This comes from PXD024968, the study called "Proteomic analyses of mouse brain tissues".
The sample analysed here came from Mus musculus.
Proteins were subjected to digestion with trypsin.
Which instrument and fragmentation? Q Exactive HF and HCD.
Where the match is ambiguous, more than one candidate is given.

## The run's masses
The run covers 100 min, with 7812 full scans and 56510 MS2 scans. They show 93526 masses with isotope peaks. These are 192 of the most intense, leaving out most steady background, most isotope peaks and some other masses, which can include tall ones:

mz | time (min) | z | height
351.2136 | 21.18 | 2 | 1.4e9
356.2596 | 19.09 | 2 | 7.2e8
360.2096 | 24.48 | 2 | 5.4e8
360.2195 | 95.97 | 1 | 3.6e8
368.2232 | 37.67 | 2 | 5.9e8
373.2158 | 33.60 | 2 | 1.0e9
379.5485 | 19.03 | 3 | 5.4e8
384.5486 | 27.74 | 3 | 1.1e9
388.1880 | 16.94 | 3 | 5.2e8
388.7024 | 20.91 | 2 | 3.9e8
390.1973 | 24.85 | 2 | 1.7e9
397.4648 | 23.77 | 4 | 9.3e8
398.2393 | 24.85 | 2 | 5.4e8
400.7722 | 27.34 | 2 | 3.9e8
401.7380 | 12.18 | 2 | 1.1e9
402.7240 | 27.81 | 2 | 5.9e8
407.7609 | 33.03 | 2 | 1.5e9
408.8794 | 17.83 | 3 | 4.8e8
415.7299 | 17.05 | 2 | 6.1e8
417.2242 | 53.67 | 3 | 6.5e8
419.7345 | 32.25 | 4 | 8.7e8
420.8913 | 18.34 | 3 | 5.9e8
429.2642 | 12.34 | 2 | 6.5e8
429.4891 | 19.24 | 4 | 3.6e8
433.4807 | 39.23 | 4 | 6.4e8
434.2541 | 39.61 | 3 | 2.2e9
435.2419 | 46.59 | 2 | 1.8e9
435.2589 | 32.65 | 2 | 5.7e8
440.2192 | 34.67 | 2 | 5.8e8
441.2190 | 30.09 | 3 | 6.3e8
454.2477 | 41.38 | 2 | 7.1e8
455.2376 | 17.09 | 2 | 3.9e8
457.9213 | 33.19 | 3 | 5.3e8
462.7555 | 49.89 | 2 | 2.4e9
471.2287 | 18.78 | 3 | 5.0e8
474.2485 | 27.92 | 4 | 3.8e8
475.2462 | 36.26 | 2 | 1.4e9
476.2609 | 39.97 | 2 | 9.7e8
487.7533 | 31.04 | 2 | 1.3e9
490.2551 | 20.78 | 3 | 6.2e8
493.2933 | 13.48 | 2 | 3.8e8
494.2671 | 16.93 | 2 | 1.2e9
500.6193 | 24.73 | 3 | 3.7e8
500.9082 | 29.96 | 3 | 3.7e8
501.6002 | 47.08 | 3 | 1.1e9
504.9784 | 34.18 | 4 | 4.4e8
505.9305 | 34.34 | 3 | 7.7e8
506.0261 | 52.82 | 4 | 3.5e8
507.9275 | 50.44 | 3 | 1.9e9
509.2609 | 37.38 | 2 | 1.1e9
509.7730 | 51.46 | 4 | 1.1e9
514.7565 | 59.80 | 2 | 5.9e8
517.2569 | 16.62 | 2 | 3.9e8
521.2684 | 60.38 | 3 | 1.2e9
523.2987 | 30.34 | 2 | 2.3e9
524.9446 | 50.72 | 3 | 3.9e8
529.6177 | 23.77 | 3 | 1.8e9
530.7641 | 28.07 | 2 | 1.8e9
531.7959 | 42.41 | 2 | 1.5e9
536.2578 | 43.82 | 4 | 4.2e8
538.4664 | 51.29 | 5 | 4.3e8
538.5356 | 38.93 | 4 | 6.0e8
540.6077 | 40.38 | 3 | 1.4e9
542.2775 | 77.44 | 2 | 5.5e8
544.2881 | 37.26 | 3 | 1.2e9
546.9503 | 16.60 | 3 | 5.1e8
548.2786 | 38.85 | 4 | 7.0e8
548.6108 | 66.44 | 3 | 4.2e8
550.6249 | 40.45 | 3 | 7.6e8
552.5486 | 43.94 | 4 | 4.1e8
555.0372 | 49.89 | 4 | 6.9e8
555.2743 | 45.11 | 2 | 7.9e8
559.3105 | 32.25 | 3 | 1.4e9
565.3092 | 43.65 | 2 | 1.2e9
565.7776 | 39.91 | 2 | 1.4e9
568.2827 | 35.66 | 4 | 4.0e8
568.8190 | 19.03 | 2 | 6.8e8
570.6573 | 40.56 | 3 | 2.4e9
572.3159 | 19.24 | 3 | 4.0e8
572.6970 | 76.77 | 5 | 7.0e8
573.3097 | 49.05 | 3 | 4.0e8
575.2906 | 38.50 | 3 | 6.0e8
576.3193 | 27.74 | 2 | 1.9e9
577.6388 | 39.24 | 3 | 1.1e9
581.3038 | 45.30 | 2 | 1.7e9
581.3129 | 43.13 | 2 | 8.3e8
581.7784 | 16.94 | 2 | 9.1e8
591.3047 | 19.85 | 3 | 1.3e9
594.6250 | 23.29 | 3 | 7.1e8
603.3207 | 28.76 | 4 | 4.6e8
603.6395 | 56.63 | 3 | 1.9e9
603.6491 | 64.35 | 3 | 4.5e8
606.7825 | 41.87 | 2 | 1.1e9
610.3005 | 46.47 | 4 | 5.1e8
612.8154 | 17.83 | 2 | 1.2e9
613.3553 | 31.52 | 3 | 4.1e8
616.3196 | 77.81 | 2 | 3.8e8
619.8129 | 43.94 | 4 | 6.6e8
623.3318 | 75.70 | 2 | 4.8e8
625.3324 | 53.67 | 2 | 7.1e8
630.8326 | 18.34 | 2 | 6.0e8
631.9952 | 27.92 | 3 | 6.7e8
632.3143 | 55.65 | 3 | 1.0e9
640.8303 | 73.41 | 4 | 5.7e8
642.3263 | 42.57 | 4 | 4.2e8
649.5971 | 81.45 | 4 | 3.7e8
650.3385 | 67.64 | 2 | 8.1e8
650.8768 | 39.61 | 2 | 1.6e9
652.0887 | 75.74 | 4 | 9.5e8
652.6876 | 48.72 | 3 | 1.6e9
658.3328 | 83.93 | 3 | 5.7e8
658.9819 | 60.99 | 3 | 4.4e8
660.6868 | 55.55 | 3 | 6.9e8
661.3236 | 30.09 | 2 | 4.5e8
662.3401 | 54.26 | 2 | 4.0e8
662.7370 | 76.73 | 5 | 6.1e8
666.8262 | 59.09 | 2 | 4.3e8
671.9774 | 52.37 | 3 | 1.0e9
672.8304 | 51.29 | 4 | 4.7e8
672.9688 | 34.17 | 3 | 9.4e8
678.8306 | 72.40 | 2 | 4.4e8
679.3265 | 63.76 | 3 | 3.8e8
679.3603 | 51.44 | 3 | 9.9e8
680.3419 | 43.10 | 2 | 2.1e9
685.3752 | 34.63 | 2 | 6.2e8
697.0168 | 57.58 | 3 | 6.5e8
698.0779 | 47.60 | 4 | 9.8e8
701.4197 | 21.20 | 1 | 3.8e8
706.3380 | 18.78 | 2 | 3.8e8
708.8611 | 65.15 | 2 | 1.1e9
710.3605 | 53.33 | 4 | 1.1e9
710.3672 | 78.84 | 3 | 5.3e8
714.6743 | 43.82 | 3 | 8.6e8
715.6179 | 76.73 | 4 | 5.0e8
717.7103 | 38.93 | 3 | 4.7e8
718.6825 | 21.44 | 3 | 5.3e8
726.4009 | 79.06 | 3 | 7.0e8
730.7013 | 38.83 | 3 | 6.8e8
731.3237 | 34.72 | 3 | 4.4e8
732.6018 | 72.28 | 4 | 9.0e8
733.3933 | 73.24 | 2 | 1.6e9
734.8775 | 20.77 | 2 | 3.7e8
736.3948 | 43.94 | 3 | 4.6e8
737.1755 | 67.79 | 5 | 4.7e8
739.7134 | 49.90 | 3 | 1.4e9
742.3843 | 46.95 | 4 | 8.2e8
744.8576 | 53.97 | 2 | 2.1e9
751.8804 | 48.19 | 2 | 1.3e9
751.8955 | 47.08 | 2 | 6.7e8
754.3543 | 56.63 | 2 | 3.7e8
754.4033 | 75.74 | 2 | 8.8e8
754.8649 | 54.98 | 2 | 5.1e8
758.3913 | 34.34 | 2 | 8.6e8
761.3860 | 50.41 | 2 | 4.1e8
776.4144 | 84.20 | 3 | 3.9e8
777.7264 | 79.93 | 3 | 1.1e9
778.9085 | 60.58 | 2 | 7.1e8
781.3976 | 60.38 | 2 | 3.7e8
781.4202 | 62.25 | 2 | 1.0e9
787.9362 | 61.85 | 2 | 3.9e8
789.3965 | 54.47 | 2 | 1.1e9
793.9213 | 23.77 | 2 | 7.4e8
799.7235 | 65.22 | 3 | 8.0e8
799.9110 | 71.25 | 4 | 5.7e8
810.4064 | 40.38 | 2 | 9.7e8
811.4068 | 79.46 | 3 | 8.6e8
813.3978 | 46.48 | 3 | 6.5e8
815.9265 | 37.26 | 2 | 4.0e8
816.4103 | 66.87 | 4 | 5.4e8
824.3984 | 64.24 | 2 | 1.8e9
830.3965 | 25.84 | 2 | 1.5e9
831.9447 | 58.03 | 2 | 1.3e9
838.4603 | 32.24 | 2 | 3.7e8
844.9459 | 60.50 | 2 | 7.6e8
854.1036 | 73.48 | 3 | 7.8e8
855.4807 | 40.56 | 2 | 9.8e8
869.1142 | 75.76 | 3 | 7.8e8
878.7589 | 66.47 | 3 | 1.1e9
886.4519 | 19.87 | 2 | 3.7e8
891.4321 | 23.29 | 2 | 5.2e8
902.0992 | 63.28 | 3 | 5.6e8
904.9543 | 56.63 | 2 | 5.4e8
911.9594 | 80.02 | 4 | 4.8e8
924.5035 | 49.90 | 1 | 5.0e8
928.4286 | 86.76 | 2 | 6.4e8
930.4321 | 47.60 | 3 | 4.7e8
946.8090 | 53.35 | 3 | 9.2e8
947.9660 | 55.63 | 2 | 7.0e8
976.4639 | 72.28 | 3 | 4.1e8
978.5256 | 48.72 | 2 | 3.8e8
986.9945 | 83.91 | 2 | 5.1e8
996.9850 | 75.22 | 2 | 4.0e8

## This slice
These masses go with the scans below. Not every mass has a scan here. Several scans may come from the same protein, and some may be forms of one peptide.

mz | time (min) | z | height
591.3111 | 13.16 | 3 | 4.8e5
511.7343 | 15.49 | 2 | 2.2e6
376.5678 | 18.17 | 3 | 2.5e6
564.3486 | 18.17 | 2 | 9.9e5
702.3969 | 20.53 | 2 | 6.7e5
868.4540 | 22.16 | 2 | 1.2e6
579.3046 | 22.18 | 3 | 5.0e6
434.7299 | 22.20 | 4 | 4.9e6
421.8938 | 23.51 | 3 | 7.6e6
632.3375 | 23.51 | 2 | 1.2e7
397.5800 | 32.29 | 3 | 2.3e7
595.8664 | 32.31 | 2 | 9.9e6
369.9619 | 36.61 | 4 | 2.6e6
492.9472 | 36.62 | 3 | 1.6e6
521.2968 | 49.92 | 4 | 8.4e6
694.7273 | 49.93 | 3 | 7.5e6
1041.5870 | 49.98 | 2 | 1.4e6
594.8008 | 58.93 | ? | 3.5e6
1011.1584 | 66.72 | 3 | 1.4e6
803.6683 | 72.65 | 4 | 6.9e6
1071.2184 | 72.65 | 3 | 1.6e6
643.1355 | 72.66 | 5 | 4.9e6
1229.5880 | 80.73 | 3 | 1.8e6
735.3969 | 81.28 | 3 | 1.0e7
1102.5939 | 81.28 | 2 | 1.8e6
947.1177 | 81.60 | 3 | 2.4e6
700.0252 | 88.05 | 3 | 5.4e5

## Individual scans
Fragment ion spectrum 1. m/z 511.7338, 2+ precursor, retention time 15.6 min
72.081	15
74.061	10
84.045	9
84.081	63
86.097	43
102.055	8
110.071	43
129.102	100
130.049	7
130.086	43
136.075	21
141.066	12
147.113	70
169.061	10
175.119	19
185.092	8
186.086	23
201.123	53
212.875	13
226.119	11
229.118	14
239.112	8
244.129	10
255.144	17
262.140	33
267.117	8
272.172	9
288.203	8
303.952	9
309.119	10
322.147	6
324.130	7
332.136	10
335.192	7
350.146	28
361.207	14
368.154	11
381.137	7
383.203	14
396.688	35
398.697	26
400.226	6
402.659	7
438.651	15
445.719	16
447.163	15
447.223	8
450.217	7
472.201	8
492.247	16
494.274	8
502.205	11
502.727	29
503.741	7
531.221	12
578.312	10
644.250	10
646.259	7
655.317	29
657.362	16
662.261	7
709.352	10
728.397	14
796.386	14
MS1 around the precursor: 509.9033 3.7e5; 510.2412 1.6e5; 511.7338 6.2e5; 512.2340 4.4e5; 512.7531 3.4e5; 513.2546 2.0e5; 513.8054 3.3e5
Interpretation: ETHYMVDK (prob. 99%)
Source protein: Titin (Ttn, A2ASS6)
Peaks accounted for: y1 at 147.113; y2 at 262.140; y3 at 361.207; y4 at 492.247; y5 at 655.317; y6++ at 396.688; b3 at 368.154; b4 at 531.221; b5 at 662.261; y1-H2O at 129.102; y1-NH3 at 130.086; y2-H2O at 244.129; b3-H2O at 350.146; b5-H2O at 644.250; a1 at 102.055; prec-H2O++ at 502.727; V immonium at 72.081; T immonium at 74.061; E-H2O immonium at 84.045; K-NH3 immonium at 84.081; H immonium at 110.071; Y immonium at 136.075

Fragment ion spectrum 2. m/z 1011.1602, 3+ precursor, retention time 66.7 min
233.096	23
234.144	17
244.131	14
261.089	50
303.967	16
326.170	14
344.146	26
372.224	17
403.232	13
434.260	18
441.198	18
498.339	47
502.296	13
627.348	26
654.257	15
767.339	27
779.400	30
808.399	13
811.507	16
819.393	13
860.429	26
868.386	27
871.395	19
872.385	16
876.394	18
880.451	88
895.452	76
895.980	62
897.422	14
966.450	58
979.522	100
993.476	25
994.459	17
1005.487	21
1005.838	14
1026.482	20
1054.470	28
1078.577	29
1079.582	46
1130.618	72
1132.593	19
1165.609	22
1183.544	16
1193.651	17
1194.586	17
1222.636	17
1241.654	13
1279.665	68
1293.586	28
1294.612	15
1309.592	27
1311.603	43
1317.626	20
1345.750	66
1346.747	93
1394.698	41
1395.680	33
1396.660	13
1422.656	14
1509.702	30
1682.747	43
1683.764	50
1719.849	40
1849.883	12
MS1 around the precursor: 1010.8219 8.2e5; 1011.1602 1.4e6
Interpretation: KDSC[+57.0215]YLTWKEPLDDGGSVVTNYVVER isolated at M+1 (prob. 99%)
Source protein: Titin (Ttn, A2ASS6)
Peaks accounted for: y3 at 403.232; y4 at 502.296; y6 at 779.400; y7 at 880.451; y8 at 979.522; y9 at 1078.577; y10 at 1165.609; y11 at 1222.636; y12 at 1279.665; y13 at 1394.698; y14 at 1509.702; y16 at 1719.849; y16++ at 860.429; b2 at 244.131; b5 at 654.257; b6 at 767.339; b7 at 868.386; b8 at 1054.470; b10 at 1311.603; b14++ at 876.394; b18++ at 1026.482; b21++ at 1183.544; b10-H2O at 1293.586; internal-PLD at 326.170; internal-LDD at 344.146; internal-PLDD at 441.198; y9 isotope at 1079.582

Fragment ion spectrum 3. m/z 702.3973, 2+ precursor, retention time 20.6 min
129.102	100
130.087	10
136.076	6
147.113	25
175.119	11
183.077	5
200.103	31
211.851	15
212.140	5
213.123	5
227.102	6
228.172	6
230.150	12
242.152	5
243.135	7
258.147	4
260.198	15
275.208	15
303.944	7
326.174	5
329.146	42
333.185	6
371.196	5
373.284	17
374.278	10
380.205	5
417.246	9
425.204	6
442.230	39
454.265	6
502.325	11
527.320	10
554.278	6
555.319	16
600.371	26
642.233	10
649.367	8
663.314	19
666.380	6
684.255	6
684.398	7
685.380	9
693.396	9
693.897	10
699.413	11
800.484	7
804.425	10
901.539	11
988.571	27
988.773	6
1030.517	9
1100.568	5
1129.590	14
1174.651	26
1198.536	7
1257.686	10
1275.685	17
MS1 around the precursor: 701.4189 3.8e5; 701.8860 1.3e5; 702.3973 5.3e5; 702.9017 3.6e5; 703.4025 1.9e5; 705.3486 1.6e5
Interpretation: KTWSTVTPEVKK (prob. 99%)
Source protein: Titin (Ttn, A2ASS6)
Peaks accounted for: y1 at 147.113; y2 at 275.208; y3 at 374.278; y5 at 600.371; y7 at 800.484; y8 at 901.539; y9 at 988.571; y10 at 1174.651; y11 at 1275.685; b2 at 230.150; b7 at 804.425; b9 at 1030.517; b10 at 1129.590; b11 at 1257.686; y1-H2O at 129.102; y1-NH3 at 130.087; y6-NH3 at 684.398; b2-H2O at 212.140; b2-NH3 at 213.123; b8-H2O++ at 442.230; prec-H2O++ at 693.396; internal-PE at 227.102; internal-VK at 228.172; internal-PEV at 326.174; internal-PEVK at 454.265; prec-H2O++ isotope at 693.897

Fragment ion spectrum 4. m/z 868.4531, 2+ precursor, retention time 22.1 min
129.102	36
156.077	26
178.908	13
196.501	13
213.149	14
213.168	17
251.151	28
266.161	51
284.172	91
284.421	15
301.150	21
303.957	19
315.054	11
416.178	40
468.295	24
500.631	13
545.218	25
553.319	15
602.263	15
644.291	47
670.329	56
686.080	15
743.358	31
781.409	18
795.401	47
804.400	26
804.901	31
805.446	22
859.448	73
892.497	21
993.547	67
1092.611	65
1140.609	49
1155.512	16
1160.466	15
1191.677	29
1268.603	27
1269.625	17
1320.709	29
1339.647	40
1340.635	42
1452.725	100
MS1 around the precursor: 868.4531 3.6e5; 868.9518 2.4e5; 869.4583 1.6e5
Interpretation: KGDDEVVTSSHLAIHK (prob. 99%)
Source protein: Titin (Ttn, A2ASS6)
Peaks accounted for: y2 at 284.172; y4 at 468.295; y8 at 892.497; y9 at 993.547; y10 at 1092.611; y11 at 1191.677; y12 at 1320.709; y15++ at 804.400; b3 at 301.150; b4 at 416.178; b5 at 545.218; b6 at 644.291; b7 at 743.358; b11 at 1155.512; b12 at 1268.603; b13 at 1339.647; b13++ at 670.329; b14 at 1452.725; b15++ at 795.401; y1-H2O at 129.102; y2-H2O at 266.161; prec-H2O++ at 859.448; internal-HL at 251.151; y15++ isotope at 804.901

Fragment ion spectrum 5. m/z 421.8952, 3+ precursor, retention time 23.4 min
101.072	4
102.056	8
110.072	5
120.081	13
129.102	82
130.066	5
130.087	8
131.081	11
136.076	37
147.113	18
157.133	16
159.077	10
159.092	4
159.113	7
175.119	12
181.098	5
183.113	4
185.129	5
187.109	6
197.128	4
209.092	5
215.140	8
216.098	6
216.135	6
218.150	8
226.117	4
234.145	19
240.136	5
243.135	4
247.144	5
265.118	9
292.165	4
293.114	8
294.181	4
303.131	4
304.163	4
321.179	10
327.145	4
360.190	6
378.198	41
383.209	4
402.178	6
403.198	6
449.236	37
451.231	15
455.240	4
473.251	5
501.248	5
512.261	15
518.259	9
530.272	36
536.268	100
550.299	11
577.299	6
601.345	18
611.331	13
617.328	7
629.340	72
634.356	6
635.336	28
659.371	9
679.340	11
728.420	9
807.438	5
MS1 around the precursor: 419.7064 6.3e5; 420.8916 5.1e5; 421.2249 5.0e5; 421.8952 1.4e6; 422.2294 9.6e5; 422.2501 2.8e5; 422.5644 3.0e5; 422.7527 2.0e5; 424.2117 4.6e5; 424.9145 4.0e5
Interpretation: KGTWGVVSAGSSK (prob. 99%)
Source protein: Titin (Ttn, A2ASS6)
Peaks accounted for: y1 at 147.113; y2 at 234.145; y3 at 321.179; y4 at 378.198; y5 at 449.236; y6 at 536.268; y7 at 635.336; b4 at 473.251; b5 at 530.272; b6 at 629.340; y1-H2O at 129.102; y1-NH3 at 130.087; y2-H2O at 216.135; y4-H2O at 360.190; y6-H2O at 518.259; y7-H2O at 617.328; b4-H2O at 455.240; b5-H2O at 512.261; b6-H2O at 611.331; a6 at 601.345; internal-GT-CO at 131.081; internal-GT at 159.077; internal-VS-CO at 159.113; internal-VS at 187.109; internal-SAG at 216.098; internal-SAGS at 303.131; internal-GTWG at 402.178; W immonium at 159.092

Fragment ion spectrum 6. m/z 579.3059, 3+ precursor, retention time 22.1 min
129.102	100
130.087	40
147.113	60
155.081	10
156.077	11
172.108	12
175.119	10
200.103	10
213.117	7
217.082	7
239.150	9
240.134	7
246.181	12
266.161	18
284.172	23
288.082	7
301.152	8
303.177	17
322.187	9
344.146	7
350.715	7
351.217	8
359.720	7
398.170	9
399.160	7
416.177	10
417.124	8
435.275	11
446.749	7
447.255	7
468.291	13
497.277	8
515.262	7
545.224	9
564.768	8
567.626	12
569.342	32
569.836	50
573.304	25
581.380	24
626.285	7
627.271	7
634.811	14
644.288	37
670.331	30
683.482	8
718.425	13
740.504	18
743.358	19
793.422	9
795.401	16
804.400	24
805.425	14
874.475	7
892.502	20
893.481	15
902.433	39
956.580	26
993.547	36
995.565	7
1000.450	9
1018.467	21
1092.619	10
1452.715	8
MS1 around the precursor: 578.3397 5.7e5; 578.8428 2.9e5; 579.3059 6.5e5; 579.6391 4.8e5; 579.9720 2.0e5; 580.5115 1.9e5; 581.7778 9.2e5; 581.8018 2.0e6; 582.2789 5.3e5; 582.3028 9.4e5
Same neutral mass as scan 4, in a different charge state and at about the same time. Shared peaks include that scan's b14, b15++, y2, y4, y8, y9, y10 and y15++.
Interpretation: KGDDEVVTSSHLAIHK (prob. 99%)
Source protein: Titin (Ttn, A2ASS6)
Peaks accounted for: y1 at 147.113; y2 at 284.172; y4 at 468.291; y5 at 581.380; y6 at 718.425; y6++ at 359.720; y8 at 892.502; y8++ at 446.749; y9 at 993.547; y9++ at 497.277; y10 at 1092.619; y15++ at 804.400; b3 at 301.152; b4 at 416.177; b5 at 545.224; b6 at 644.288; b7 at 743.358; b10 at 1018.467; b12++ at 634.811; b13++ at 670.331; b14 at 1452.715; b15++ at 795.401; y1-H2O at 129.102; y1-NH3 at 130.087; y2-H2O at 266.161; y8-H2O at 874.475; b4-H2O at 398.170; b6-H2O at 626.285; b6-NH3 at 627.271; b10-H2O at 1000.450; prec-H2O+++ at 573.304; internal-GDD at 288.082; internal-HLA at 322.187; internal-DEV at 344.146; internal-GDDE at 417.124; y8++ isotope at 447.255

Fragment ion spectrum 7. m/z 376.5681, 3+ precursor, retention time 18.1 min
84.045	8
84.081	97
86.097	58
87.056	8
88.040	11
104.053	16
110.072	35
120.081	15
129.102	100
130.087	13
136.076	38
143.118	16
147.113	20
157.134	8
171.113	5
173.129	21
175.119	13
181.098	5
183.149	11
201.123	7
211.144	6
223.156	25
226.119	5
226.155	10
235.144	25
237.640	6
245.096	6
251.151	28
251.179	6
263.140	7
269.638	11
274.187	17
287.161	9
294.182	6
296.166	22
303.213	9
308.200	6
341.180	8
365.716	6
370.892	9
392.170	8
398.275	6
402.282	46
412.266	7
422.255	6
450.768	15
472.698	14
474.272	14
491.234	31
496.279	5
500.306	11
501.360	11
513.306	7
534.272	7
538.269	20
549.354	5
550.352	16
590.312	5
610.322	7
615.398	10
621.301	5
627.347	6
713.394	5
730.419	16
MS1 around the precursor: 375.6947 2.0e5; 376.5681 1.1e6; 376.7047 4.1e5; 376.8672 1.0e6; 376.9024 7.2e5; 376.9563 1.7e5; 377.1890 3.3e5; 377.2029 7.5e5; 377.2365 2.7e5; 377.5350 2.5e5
Interpretation: KVGIDNVVRK (prob. 99%)
Source protein: Titin (Ttn, A2ASS6)
Peaks accounted for: y1 at 147.113; y2 at 303.213; y3 at 402.282; y4++ at 251.179; y5 at 615.398; y5++ at 308.200; y6 at 730.419; y6++ at 365.716; y7++ at 422.255; y8++ at 450.768; y9++ at 500.306; b4 at 398.275; b5 at 513.306; b6 at 627.347; y1-H2O at 129.102; y1-NH3 at 130.087; y6-NH3 at 713.394; b2-NH3 at 211.144; b5-NH3 at 496.279; b6-NH3 at 610.322; prec-NH3+++ at 370.892; K-NH3 immonium at 84.081; L/I immonium at 86.097; N immonium at 87.056; D immonium at 88.040

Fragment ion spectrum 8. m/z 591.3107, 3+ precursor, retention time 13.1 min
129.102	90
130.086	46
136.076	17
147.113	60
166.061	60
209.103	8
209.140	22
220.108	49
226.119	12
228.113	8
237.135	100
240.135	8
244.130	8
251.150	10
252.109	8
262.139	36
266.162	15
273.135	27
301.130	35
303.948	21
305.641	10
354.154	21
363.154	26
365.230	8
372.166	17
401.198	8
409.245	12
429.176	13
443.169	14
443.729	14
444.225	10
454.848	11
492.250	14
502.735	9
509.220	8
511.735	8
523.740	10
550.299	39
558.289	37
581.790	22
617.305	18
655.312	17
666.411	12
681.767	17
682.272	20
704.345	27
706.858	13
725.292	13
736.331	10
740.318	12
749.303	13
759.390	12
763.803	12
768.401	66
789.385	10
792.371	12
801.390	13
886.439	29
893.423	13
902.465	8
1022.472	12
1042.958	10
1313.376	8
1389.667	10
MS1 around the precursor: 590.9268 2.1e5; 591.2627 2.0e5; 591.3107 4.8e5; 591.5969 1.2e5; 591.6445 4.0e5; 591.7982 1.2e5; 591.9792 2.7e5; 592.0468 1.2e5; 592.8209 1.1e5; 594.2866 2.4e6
Against scan 1, the neutral mass is about 749.46 Da heavier. Shared peaks include scan 1's y1, y2, y4 and y5.
Interpretation: VHKGSIKETHYMVDK (prob. 99%)
Source protein: Titin (Ttn, A2ASS6)
Peaks accounted for: y1 at 147.113; y2 at 262.139; y4 at 492.250; y5 at 655.312; y6 at 792.371; y7 at 893.423; y8++ at 511.735; y12++ at 704.345; y13++ at 768.401; y14+++ at 558.289; b2 at 237.135; b3 at 365.230; y1-H2O at 129.102; y1-NH3 at 130.086; y2-H2O at 244.130; y13-H2O++ at 759.390; b10-H2O++ at 550.299; a2 at 209.140; internal-HK at 266.162; Y immonium at 136.076
Another precursor seems to contribute: HYAHTDC[+57.0215]PGHADYVK (3+), giving b2 at 301.130; b3 at 372.166; y3 at 409.245; y7 at 789.385; y8 at 886.439

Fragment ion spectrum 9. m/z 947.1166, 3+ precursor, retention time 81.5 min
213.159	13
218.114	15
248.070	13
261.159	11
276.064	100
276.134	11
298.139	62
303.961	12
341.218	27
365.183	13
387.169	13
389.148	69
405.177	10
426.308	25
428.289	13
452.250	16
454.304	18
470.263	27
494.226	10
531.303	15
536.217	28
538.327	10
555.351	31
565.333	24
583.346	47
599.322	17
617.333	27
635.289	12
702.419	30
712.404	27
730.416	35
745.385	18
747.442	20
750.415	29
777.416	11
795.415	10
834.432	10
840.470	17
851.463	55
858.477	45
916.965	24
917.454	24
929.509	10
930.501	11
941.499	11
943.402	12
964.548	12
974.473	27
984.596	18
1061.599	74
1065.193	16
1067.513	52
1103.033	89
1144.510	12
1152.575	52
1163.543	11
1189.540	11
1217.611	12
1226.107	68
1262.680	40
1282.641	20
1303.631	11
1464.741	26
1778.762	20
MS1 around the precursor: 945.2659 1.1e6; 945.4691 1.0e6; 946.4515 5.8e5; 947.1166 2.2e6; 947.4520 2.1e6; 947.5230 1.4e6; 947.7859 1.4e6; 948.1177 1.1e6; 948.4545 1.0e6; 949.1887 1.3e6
Interpretation: DC[+57.0215]IFVAWDRPDSDGGSPITGYLIER (prob. 99%)
Source protein: Titin (Ttn, A2ASS6)
Peaks accounted for: y6 at 750.415; y7 at 851.463; y8 at 964.548; y9 at 1061.599; y9++ at 531.303; y12 at 1262.680; y14 at 1464.741; y17++ at 916.965; y18++ at 974.473; y19++ at 1067.513; y20++ at 1103.033; y21++ at 1152.575; y22++ at 1226.107; y23++ at 1282.641; b2 at 276.064; b3 at 389.148; b4 at 536.217; b5 at 635.289; b9 at 1163.543; b16 at 1778.762; y7-NH3 at 834.432; a2 at 248.070; internal-IF at 261.159

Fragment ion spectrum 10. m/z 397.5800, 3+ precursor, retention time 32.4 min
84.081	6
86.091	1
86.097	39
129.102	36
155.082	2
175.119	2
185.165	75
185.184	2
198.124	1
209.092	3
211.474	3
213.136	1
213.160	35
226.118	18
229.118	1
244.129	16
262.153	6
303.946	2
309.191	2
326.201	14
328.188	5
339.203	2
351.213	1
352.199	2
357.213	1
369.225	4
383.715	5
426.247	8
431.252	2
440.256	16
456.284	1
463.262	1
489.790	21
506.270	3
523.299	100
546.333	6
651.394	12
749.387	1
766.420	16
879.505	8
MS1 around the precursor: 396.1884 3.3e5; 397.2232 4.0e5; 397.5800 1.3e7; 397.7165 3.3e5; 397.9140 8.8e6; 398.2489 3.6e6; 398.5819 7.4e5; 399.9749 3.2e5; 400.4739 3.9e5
Interpretation: VLVLDKPGPPR (prob. 99%)
Source protein: Titin (Ttn, A2ASS6)
Peaks accounted for: y1 at 175.119; y3 at 369.225; y4 at 426.247; y5 at 523.299; y5++ at 262.153; y6 at 651.394; y6++ at 326.201; y7 at 766.420; y7++ at 383.715; y8 at 879.505; y8++ at 440.256; y9++ at 489.790; y10++ at 546.333; b2 at 213.160; y3-H2O at 351.213; y3-NH3 at 352.199; y5-NH3 at 506.270; y7-NH3 at 749.387; y8-H2O++ at 431.252; a2 at 185.165; internal-PG at 155.082; internal-LD at 229.118; internal-DK at 244.129; internal-VLD at 328.188; internal-LDK at 357.213; internal-VLDK at 456.284; K-NH3 immonium at 84.081; L/I immonium at 86.097

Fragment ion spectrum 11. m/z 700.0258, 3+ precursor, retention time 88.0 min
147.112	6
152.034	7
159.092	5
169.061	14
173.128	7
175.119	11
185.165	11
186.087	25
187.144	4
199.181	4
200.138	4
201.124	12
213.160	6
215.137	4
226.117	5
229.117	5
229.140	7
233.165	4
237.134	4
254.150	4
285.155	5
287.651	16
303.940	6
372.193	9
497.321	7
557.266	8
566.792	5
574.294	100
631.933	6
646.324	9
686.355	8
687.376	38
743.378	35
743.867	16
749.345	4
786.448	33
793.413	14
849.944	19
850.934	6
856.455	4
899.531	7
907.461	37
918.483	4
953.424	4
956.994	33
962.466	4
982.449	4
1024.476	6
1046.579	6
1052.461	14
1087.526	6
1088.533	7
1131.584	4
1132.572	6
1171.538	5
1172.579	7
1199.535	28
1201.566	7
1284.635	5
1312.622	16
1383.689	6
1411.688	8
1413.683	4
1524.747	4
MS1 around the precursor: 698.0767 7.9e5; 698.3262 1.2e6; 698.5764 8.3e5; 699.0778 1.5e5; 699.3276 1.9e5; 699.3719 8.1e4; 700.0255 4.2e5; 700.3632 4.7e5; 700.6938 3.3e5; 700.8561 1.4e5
Interpretation: GQVDLVDTMAFLVIPNSTR, carrying a sodium ion in place of a proton (+21.982 Da) at an undetermined site (prob. 90%)
Source protein: Titin (Ttn, A2ASS6)
Peaks accounted for: y1 at 175.119; y5 at 574.294; y5++ at 287.651; y6 at 687.376; y7 at 786.448; y8 at 899.531; y13++ at 743.867; y15++ at 849.944; y16++ at 907.461; y17++ at 956.994; b2 at 186.087; b3 at 285.155; b7 at 749.345; b10 at 1052.461; b11 at 1199.535; b12 at 1312.622; b13 at 1411.688; y5-NH3 at 557.266; b2-NH3 at 169.061; a10 at 1024.476; a11 at 1171.538; a13 at 1383.689; internal-LV-CO at 185.165; internal-DL-CO at 201.124; internal-LV at 213.160; internal-DL at 229.117

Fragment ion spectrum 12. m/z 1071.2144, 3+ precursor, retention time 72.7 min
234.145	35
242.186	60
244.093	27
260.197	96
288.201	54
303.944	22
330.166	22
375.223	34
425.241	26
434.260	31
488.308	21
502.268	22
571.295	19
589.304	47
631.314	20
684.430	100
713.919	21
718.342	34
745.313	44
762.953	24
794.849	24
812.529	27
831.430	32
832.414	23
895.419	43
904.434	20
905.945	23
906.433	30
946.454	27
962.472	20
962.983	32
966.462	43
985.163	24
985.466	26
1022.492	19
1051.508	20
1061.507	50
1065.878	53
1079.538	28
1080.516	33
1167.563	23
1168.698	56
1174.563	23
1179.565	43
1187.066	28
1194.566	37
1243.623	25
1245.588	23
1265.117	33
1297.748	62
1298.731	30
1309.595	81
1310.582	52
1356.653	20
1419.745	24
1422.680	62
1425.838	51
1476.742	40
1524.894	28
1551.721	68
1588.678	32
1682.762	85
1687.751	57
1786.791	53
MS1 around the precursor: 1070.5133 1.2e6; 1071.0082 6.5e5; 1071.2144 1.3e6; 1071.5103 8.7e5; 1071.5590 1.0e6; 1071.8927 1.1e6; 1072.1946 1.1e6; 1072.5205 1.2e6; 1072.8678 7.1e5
Interpretation: NEGGESDWVRTEEVVVKEDLQKPVLDLK (prob. 90%)
Source protein: Titin (Ttn, A2ASS6)
Peaks accounted for: y2 at 260.197; y3 at 375.223; y4 at 488.308; y6 at 684.430; y7 at 812.529; y10 at 1168.698; y11 at 1297.748; y12 at 1425.838; y13 at 1524.894; y13++ at 762.953; b2 at 244.093; b13++ at 745.313; b14 at 1588.678; b14++ at 794.849; b15 at 1687.751; b16 at 1786.791; b18++ at 1022.492; b26++ at 1476.742; y2-H2O at 242.186; internal-PVLD at 425.241
Another precursor seems to contribute: SELKMEIDDLASNMETVSK (2+), giving y2 at 234.145; b3 at 330.166; y4 at 434.260; b5 at 589.304; b6 at 718.342; b7 at 831.430; y8 at 895.419; b8 at 946.454; y9 at 966.462; y10 at 1079.538; b10 at 1174.563; y11 at 1194.566; y12 at 1309.595; y13 at 1422.680; y14 at 1551.721; y15 at 1682.762

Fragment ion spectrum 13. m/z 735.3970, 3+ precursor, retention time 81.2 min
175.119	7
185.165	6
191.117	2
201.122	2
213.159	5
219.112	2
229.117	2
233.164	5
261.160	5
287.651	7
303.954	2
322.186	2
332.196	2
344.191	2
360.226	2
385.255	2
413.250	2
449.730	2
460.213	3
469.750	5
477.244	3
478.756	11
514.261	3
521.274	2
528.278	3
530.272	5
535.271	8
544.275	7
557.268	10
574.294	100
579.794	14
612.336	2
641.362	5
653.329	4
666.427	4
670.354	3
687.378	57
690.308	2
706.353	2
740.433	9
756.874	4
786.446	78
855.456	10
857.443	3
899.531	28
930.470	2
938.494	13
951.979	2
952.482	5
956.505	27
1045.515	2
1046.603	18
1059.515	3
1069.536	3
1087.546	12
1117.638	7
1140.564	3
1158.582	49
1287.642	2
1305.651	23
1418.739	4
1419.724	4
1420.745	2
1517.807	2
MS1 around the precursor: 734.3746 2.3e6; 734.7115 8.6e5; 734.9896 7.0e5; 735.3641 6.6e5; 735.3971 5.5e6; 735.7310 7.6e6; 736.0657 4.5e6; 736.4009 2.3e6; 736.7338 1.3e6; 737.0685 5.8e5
Relative to scan 11, the neutral mass is about 106.11 Da heavier. The peaks in common include scan 11's y1, y5, y5++, y6, y7 and y8. Shifted by that mass: scan 11's b7 to 855.456 (b8 here), b10 to 1158.582 (b11 here), b11 to 1305.651 (b12 here), b12 to 1418.739 (b13 here), b13 to 1517.807 (b14 here).
Interpretation: KGQVDLVDTMAFLVIPNSTR (prob. 99%)
Source protein: Titin (Ttn, A2ASS6)
Peaks accounted for: y1 at 175.119; y4 at 477.244; y5 at 574.294; y5++ at 287.651; y6 at 687.378; y6++ at 344.191; y7 at 786.446; y8 at 899.531; y9 at 1046.603; y10 at 1117.638; b4 at 413.250; b5 at 528.278; b6 at 641.362; b7 at 740.433; b8 at 855.456; b9 at 956.505; b9++ at 478.756; b10 at 1087.546; b10++ at 544.275; b11 at 1158.582; b11++ at 579.794; b12 at 1305.651; b12++ at 653.329; b13 at 1418.739; b14 at 1517.807; y4-NH3 at 460.213; y5-NH3 at 557.268; y6-NH3 at 670.354; b9-H2O at 938.494; b9-H2O++ at 469.750; b10-H2O at 1069.536; b10-H2O++ at 535.271; b11-H2O at 1140.564; b12-H2O at 1287.642; a4 at 385.255; internal-LV-CO at 185.165; internal-AF-CO at 191.117; internal-DL-CO at 201.122; internal-LV at 213.159; internal-AF at 219.112; internal-DL at 229.117; internal-FL-CO at 233.164; internal-FL at 261.160; internal-AFL at 332.196; internal-FLV at 360.226

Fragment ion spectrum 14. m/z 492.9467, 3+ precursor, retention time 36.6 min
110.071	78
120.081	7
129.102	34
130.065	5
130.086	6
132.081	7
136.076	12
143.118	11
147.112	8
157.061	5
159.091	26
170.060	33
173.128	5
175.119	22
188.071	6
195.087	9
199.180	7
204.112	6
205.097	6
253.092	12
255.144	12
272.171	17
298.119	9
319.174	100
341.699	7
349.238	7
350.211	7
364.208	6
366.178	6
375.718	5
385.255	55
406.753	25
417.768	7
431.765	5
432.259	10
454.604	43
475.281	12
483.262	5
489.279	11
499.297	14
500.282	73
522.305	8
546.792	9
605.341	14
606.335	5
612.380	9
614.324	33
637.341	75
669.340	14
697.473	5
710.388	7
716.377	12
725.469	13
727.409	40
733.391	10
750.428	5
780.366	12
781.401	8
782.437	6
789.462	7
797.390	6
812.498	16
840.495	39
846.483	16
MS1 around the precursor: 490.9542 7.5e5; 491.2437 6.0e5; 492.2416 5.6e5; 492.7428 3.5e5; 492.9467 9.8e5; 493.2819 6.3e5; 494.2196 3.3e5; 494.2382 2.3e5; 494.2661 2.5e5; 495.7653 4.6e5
Interpretation: DKRVDLIHDLPR (prob. 99%)
Source protein: Titin (Ttn, A2ASS6)
Peaks accounted for: y1 at 175.119; y2 at 272.171; y3 at 385.255; y4 at 500.282; y5 at 637.341; y5++ at 319.174; y6 at 750.428; y6++ at 375.718; y7++ at 432.259; y11+++ at 454.604; b4 at 499.297; b5 at 614.324; b6 at 727.409; b6++ at 364.208; b7 at 840.495; b8++ at 489.279; b9++ at 546.792; y2-NH3 at 255.144; y6-NH3 at 733.391; y7-NH3 at 846.483; b6-NH3 at 710.388; a7 at 812.498; internal-HD at 253.092; internal-IHD at 366.178; H immonium at 110.071

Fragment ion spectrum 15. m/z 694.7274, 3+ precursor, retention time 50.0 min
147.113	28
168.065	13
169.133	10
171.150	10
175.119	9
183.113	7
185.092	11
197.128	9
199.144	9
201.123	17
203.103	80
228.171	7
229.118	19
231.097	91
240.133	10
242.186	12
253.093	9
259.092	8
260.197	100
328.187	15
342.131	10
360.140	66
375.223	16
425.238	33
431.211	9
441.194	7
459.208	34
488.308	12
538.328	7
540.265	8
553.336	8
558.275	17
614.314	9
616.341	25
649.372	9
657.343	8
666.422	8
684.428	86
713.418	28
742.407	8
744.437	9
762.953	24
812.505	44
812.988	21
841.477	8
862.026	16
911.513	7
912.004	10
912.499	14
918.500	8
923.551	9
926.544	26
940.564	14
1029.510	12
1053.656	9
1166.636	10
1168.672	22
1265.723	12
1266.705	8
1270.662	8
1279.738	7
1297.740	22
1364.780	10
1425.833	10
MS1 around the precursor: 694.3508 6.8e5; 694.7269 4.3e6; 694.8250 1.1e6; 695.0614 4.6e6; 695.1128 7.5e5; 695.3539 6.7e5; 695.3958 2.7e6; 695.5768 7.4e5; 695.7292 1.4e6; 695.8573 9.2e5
Compared with scan 12, the neutral mass is about 1129.46 Da lighter. Recurring here: that scan's y2, y3, y4, y6, y11, y12 and y13++. Moved by the same mass: scan 12's b14 to 459.208 (b4 here), b16 to 657.343 (b6 here).
Interpretation: TEEVVVKEDLQKPVLDLK (prob. 99%)
Source protein: Titin (Ttn, A2ASS6)
Peaks accounted for: y1 at 147.113; y2 at 260.197; y3 at 375.223; y4 at 488.308; y6 at 684.428; y11 at 1297.740; y11++ at 649.372; y12 at 1425.833; y12++ at 713.418; y13++ at 762.953; y15++ at 862.026; y16++ at 926.544; b2 at 231.097; b3 at 360.140; b4 at 459.208; b5 at 558.275; b6 at 657.343; b9 at 1029.510; b11 at 1270.662; y2-H2O at 242.186; y6-H2O at 666.422; y8-NH3 at 923.551; b3-H2O at 342.131; b4-H2O at 441.194; b5-H2O at 540.265; a2 at 203.103; a4 at 431.211; internal-PV-CO at 169.133; internal-VV-CO at 171.150; internal-PV at 197.128; internal-VV at 199.144; internal-EV-CO at 201.123; internal-VK at 228.171; internal-EV at 229.118; internal-EE at 259.092; internal-EVV at 328.187; internal-PVLD at 425.238

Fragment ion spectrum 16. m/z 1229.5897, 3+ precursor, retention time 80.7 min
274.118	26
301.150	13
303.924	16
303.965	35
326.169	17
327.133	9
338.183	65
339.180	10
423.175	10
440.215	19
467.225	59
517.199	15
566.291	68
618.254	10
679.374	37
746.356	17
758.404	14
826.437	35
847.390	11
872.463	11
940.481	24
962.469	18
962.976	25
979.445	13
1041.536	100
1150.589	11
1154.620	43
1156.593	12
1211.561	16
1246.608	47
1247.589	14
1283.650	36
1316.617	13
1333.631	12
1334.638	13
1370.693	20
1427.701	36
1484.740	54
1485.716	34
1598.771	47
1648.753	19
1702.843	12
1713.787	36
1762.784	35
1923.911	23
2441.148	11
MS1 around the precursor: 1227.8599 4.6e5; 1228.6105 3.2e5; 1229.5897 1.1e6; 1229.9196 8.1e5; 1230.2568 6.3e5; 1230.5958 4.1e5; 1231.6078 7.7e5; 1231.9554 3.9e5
Interpretation: VSNVTKENC[+57.0215]TISWENPLDNGGSEITNFIVEYR isolated at M+1 (prob. 98%)
Source protein: Titin (Ttn, A2ASS6)
Peaks accounted for: y2 at 338.183; y3 at 467.225; y4 at 566.291; y5 at 679.374; y6 at 826.437; y7 at 940.481; y8 at 1041.536; y9 at 1154.620; y10 at 1283.650; y11 at 1370.693; y12 at 1427.701; y13 at 1484.740; y14 at 1598.771; y15 at 1713.787; y17 at 1923.911; y17++ at 962.469; b3 at 301.150; b7 at 758.404; b8 at 872.463; b11 at 1246.608; b12 at 1333.631; b14 at 1648.753; b15 at 1762.784; y21-H2O++ at 1211.561; b12-NH3 at 1316.617; internal-SW at 274.118; internal-PLD at 326.169; internal-NPLD at 440.215; internal-SWEN at 517.199; y17++ isotope at 962.976; b12 isotope at 1334.638

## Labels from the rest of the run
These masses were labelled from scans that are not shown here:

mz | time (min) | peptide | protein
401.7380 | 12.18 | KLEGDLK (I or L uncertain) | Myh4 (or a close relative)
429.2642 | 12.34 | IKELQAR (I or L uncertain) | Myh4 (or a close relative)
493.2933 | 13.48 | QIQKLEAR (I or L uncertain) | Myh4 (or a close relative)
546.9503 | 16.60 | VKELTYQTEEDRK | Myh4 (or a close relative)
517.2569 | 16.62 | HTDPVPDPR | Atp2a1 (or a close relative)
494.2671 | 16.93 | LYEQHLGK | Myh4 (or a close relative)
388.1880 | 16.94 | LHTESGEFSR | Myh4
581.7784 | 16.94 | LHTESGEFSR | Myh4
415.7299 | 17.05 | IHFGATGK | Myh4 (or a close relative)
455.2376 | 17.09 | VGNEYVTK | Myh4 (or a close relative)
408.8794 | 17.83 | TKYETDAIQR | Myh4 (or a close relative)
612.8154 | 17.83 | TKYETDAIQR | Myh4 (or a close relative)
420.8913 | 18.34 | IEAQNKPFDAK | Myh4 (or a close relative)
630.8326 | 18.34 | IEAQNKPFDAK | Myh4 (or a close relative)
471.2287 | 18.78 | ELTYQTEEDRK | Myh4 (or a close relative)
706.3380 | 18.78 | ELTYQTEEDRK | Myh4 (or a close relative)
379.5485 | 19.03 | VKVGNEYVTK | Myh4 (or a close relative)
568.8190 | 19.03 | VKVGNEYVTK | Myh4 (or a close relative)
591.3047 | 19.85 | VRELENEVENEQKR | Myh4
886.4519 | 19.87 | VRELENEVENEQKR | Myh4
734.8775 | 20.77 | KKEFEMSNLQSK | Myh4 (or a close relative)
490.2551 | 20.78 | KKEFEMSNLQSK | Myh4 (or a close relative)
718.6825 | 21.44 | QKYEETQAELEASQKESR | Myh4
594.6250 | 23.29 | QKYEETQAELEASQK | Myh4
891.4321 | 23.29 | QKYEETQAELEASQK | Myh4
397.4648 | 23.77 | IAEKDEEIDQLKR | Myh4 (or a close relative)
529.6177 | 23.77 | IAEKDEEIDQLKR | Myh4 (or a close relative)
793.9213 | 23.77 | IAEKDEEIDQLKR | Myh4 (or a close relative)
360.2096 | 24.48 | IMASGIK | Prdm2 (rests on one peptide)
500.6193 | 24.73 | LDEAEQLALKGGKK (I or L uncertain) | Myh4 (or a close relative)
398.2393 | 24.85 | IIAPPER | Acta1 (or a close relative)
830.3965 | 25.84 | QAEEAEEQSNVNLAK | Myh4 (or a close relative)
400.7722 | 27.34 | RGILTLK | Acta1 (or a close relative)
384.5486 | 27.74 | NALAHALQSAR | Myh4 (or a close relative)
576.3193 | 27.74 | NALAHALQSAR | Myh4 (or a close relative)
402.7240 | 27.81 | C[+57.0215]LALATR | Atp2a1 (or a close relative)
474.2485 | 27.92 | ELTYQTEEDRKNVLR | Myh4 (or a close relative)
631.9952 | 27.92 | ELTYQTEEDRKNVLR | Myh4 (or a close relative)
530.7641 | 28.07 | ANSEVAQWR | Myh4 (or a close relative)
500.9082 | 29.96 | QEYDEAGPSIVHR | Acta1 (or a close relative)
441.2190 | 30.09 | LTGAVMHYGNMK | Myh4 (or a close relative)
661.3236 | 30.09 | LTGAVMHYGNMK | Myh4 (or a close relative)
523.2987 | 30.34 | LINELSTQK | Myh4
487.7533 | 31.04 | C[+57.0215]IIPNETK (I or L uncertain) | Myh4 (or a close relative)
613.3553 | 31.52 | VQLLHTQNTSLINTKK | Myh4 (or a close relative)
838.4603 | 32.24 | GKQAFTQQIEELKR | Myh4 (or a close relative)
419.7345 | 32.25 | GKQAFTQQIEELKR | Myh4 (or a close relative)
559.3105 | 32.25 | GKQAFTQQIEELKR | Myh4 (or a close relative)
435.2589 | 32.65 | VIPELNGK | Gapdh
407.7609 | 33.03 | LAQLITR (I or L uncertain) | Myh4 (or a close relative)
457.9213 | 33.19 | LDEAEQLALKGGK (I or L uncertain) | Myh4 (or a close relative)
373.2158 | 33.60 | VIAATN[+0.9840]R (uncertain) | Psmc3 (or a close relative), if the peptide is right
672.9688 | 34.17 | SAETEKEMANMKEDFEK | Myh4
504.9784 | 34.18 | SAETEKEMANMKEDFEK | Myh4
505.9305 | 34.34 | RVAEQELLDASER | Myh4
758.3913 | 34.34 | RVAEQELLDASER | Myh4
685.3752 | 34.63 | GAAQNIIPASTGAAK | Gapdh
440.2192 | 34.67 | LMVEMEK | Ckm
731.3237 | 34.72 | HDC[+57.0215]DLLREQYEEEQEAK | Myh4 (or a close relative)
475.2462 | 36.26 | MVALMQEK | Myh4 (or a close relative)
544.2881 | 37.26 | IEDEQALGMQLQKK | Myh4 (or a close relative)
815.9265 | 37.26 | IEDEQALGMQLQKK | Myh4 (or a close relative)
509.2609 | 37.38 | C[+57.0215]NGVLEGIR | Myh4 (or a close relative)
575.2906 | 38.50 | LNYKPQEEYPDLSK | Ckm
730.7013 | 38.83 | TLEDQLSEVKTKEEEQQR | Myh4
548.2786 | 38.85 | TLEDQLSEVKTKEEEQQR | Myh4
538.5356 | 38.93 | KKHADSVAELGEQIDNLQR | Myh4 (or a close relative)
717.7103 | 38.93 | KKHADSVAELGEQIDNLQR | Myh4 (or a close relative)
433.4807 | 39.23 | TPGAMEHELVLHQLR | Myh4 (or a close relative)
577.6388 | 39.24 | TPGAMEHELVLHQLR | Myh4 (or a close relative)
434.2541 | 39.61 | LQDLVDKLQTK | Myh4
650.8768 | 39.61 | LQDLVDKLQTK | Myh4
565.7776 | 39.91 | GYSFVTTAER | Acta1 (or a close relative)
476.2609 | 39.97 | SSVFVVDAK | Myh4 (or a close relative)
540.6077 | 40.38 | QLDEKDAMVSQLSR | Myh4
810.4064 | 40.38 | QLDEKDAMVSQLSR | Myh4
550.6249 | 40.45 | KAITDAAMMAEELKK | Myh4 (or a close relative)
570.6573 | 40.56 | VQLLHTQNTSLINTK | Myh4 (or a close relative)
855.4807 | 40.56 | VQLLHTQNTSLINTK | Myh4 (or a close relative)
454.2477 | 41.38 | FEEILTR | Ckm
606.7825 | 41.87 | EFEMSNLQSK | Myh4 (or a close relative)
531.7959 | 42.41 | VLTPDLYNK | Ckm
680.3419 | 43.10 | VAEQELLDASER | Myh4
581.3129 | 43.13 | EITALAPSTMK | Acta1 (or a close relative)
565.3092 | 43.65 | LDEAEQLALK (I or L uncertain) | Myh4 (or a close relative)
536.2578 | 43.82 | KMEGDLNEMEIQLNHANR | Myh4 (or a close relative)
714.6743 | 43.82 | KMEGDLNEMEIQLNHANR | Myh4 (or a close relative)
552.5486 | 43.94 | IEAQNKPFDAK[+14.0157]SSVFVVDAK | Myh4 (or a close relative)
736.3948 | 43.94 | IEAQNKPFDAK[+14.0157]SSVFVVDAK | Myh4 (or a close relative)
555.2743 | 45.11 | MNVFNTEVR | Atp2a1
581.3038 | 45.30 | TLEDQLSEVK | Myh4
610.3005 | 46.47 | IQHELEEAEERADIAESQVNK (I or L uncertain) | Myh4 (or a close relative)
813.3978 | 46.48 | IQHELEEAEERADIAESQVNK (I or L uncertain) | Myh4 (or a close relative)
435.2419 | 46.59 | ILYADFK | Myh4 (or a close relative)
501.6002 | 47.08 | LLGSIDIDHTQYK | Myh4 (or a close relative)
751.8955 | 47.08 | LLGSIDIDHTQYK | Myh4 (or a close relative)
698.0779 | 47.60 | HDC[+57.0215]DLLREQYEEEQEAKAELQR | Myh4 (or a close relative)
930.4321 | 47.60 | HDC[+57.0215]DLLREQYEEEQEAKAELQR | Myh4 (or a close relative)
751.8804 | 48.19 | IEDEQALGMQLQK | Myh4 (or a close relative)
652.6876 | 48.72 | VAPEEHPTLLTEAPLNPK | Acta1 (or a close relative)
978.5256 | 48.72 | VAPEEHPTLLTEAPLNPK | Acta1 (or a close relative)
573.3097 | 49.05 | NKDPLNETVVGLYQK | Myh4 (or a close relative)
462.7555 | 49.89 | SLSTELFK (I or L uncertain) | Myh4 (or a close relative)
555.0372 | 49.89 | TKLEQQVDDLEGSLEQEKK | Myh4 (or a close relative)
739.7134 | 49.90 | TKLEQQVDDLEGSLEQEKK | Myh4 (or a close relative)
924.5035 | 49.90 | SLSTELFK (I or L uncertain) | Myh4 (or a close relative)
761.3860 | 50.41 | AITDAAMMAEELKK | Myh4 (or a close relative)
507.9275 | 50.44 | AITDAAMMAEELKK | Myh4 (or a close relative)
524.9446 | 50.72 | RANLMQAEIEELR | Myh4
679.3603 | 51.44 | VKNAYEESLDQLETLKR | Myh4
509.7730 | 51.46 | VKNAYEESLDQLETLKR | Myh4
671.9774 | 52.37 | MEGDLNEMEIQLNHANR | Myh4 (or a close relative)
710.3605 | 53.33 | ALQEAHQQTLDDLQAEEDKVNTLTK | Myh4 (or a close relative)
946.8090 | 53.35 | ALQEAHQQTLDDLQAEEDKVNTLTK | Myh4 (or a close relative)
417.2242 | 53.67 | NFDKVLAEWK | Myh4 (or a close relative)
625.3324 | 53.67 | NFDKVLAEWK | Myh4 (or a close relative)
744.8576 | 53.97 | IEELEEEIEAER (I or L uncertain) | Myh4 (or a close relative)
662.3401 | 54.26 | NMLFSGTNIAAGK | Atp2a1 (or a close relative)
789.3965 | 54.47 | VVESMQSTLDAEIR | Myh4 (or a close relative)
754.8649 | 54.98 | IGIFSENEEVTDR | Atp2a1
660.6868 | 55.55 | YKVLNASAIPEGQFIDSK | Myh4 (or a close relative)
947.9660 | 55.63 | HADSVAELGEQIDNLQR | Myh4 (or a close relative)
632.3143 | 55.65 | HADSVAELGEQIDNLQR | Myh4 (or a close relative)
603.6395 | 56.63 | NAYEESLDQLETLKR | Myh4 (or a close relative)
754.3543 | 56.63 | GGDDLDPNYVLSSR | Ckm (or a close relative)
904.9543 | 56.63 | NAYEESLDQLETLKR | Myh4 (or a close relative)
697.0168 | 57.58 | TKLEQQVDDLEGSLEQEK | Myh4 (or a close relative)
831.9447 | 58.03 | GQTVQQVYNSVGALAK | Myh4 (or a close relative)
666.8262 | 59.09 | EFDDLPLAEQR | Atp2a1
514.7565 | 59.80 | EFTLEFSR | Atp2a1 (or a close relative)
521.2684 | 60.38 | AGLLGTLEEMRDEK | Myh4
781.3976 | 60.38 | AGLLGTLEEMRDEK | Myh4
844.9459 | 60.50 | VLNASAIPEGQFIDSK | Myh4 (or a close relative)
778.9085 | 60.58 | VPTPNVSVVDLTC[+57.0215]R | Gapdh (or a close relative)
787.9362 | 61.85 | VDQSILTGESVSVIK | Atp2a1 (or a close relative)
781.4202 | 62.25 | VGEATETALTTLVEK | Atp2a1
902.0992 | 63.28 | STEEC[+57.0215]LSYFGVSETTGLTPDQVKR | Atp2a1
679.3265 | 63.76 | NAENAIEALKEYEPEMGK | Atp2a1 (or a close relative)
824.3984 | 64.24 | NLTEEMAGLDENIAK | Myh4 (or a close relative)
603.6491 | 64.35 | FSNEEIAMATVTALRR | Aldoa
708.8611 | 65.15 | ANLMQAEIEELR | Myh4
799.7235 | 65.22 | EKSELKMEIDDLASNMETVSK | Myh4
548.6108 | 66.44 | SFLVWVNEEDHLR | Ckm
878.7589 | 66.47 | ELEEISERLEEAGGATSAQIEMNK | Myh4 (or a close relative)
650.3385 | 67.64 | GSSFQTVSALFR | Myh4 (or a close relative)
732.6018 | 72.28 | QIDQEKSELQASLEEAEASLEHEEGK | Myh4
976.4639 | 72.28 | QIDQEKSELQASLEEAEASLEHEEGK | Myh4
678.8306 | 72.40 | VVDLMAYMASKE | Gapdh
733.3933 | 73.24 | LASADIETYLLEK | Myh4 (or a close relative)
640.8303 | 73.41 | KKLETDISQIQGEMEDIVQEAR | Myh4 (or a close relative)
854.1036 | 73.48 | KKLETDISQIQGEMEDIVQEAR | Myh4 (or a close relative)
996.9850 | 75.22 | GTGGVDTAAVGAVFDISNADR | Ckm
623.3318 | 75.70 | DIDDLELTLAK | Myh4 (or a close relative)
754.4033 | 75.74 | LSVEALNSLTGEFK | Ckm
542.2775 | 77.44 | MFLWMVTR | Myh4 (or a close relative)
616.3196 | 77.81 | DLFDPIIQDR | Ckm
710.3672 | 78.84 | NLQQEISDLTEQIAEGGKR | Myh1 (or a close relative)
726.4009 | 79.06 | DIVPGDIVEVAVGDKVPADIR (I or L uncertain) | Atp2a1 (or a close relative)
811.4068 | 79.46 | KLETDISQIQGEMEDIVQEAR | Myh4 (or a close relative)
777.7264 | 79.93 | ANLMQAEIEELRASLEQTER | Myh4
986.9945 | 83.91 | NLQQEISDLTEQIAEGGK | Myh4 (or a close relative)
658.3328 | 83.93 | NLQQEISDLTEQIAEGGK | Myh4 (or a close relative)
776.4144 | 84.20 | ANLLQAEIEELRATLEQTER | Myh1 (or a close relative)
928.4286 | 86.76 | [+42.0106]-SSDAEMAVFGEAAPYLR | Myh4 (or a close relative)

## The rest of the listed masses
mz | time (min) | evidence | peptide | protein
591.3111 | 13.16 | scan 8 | VHKGSIKETHYMVDK | Ttn
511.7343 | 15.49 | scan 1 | ETHYMVDK | Ttn
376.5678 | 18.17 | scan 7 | KVGIDNVVRK | Ttn
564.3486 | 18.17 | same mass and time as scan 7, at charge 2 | KVGIDNVVRK | Ttn
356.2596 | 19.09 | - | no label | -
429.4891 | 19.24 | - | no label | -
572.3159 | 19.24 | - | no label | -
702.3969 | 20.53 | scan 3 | KTWSTVTPEVKK | Ttn
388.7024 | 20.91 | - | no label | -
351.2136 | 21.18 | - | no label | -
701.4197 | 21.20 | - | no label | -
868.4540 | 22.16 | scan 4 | KGDDEVVTSSHLAIHK | Ttn
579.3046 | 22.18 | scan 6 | KGDDEVVTSSHLAIHK | Ttn
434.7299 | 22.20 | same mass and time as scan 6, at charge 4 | KGDDEVVTSSHLAIHK | Ttn
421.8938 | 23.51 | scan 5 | KGTWGVVSAGSSK | Ttn
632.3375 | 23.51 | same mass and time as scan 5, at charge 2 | KGTWGVVSAGSSK | Ttn
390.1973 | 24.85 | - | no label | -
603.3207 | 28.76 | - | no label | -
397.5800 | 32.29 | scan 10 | VLVLDKPGPPR | Ttn
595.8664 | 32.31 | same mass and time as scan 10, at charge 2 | VLVLDKPGPPR | Ttn
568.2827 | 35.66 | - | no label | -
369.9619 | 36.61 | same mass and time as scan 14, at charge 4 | DKRVDLIHDLPR | Ttn
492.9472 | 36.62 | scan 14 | DKRVDLIHDLPR | Ttn
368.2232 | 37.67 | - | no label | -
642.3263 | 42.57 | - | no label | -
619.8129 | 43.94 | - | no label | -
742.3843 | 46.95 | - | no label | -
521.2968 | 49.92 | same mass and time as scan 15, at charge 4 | TEEVVVKEDLQKPVLDLK | Ttn
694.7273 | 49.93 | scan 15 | TEEVVVKEDLQKPVLDLK | Ttn
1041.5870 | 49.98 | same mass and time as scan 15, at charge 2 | TEEVVVKEDLQKPVLDLK | Ttn
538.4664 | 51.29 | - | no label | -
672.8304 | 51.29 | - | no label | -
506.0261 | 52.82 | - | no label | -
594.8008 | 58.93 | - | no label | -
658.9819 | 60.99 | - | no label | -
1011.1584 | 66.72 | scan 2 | KDSC[+57.0215]YLTWKEPLDDGGSVVTNYVVER isolated at M+1 | Ttn
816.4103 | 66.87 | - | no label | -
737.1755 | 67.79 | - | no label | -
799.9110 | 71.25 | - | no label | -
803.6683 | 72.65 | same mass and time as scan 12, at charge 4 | NEGGESDWVRTEEVVVKEDLQKPVLDLK | Ttn
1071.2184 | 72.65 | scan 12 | NEGGESDWVRTEEVVVKEDLQKPVLDLK | Ttn
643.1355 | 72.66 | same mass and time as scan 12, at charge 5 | NEGGESDWVRTEEVVVKEDLQKPVLDLK | Ttn
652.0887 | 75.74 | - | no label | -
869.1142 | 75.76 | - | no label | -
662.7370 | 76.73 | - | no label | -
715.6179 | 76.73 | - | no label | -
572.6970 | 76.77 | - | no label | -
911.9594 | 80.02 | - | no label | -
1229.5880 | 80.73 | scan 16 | VSNVTKENC[+57.0215]TISWENPLDNGGSEITNFIVEYR isolated at M+1 | Ttn
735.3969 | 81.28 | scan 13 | KGQVDLVDTMAFLVIPNSTR | Ttn
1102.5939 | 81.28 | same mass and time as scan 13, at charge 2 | KGQVDLVDTMAFLVIPNSTR | Ttn
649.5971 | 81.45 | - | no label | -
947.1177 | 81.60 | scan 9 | DC[+57.0215]IFVAWDRPDSDGGSPITGYLIER | Ttn
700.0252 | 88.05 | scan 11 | GQVDLVDTMAFLVIPNSTR + a sodium ion in place of a proton (+21.982 Da) (site open) | Ttn
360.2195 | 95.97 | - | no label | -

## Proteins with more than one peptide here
- Scans 1, 2, 3, 4, 5, 6, 7, 8, 9, 10, 11, 12, 13, 14, 15 and 16: 15 peptides of Titin (Ttn, A2ASS6). These scans cover residues 19093-19103, 19112-19137, 19437-19449, 19741-19752, 19799-19830, 19939-19953, 19968-19995, 20431-20459, 20532-20543, 20723-20738 and 20895-20919 of its 35213 residues.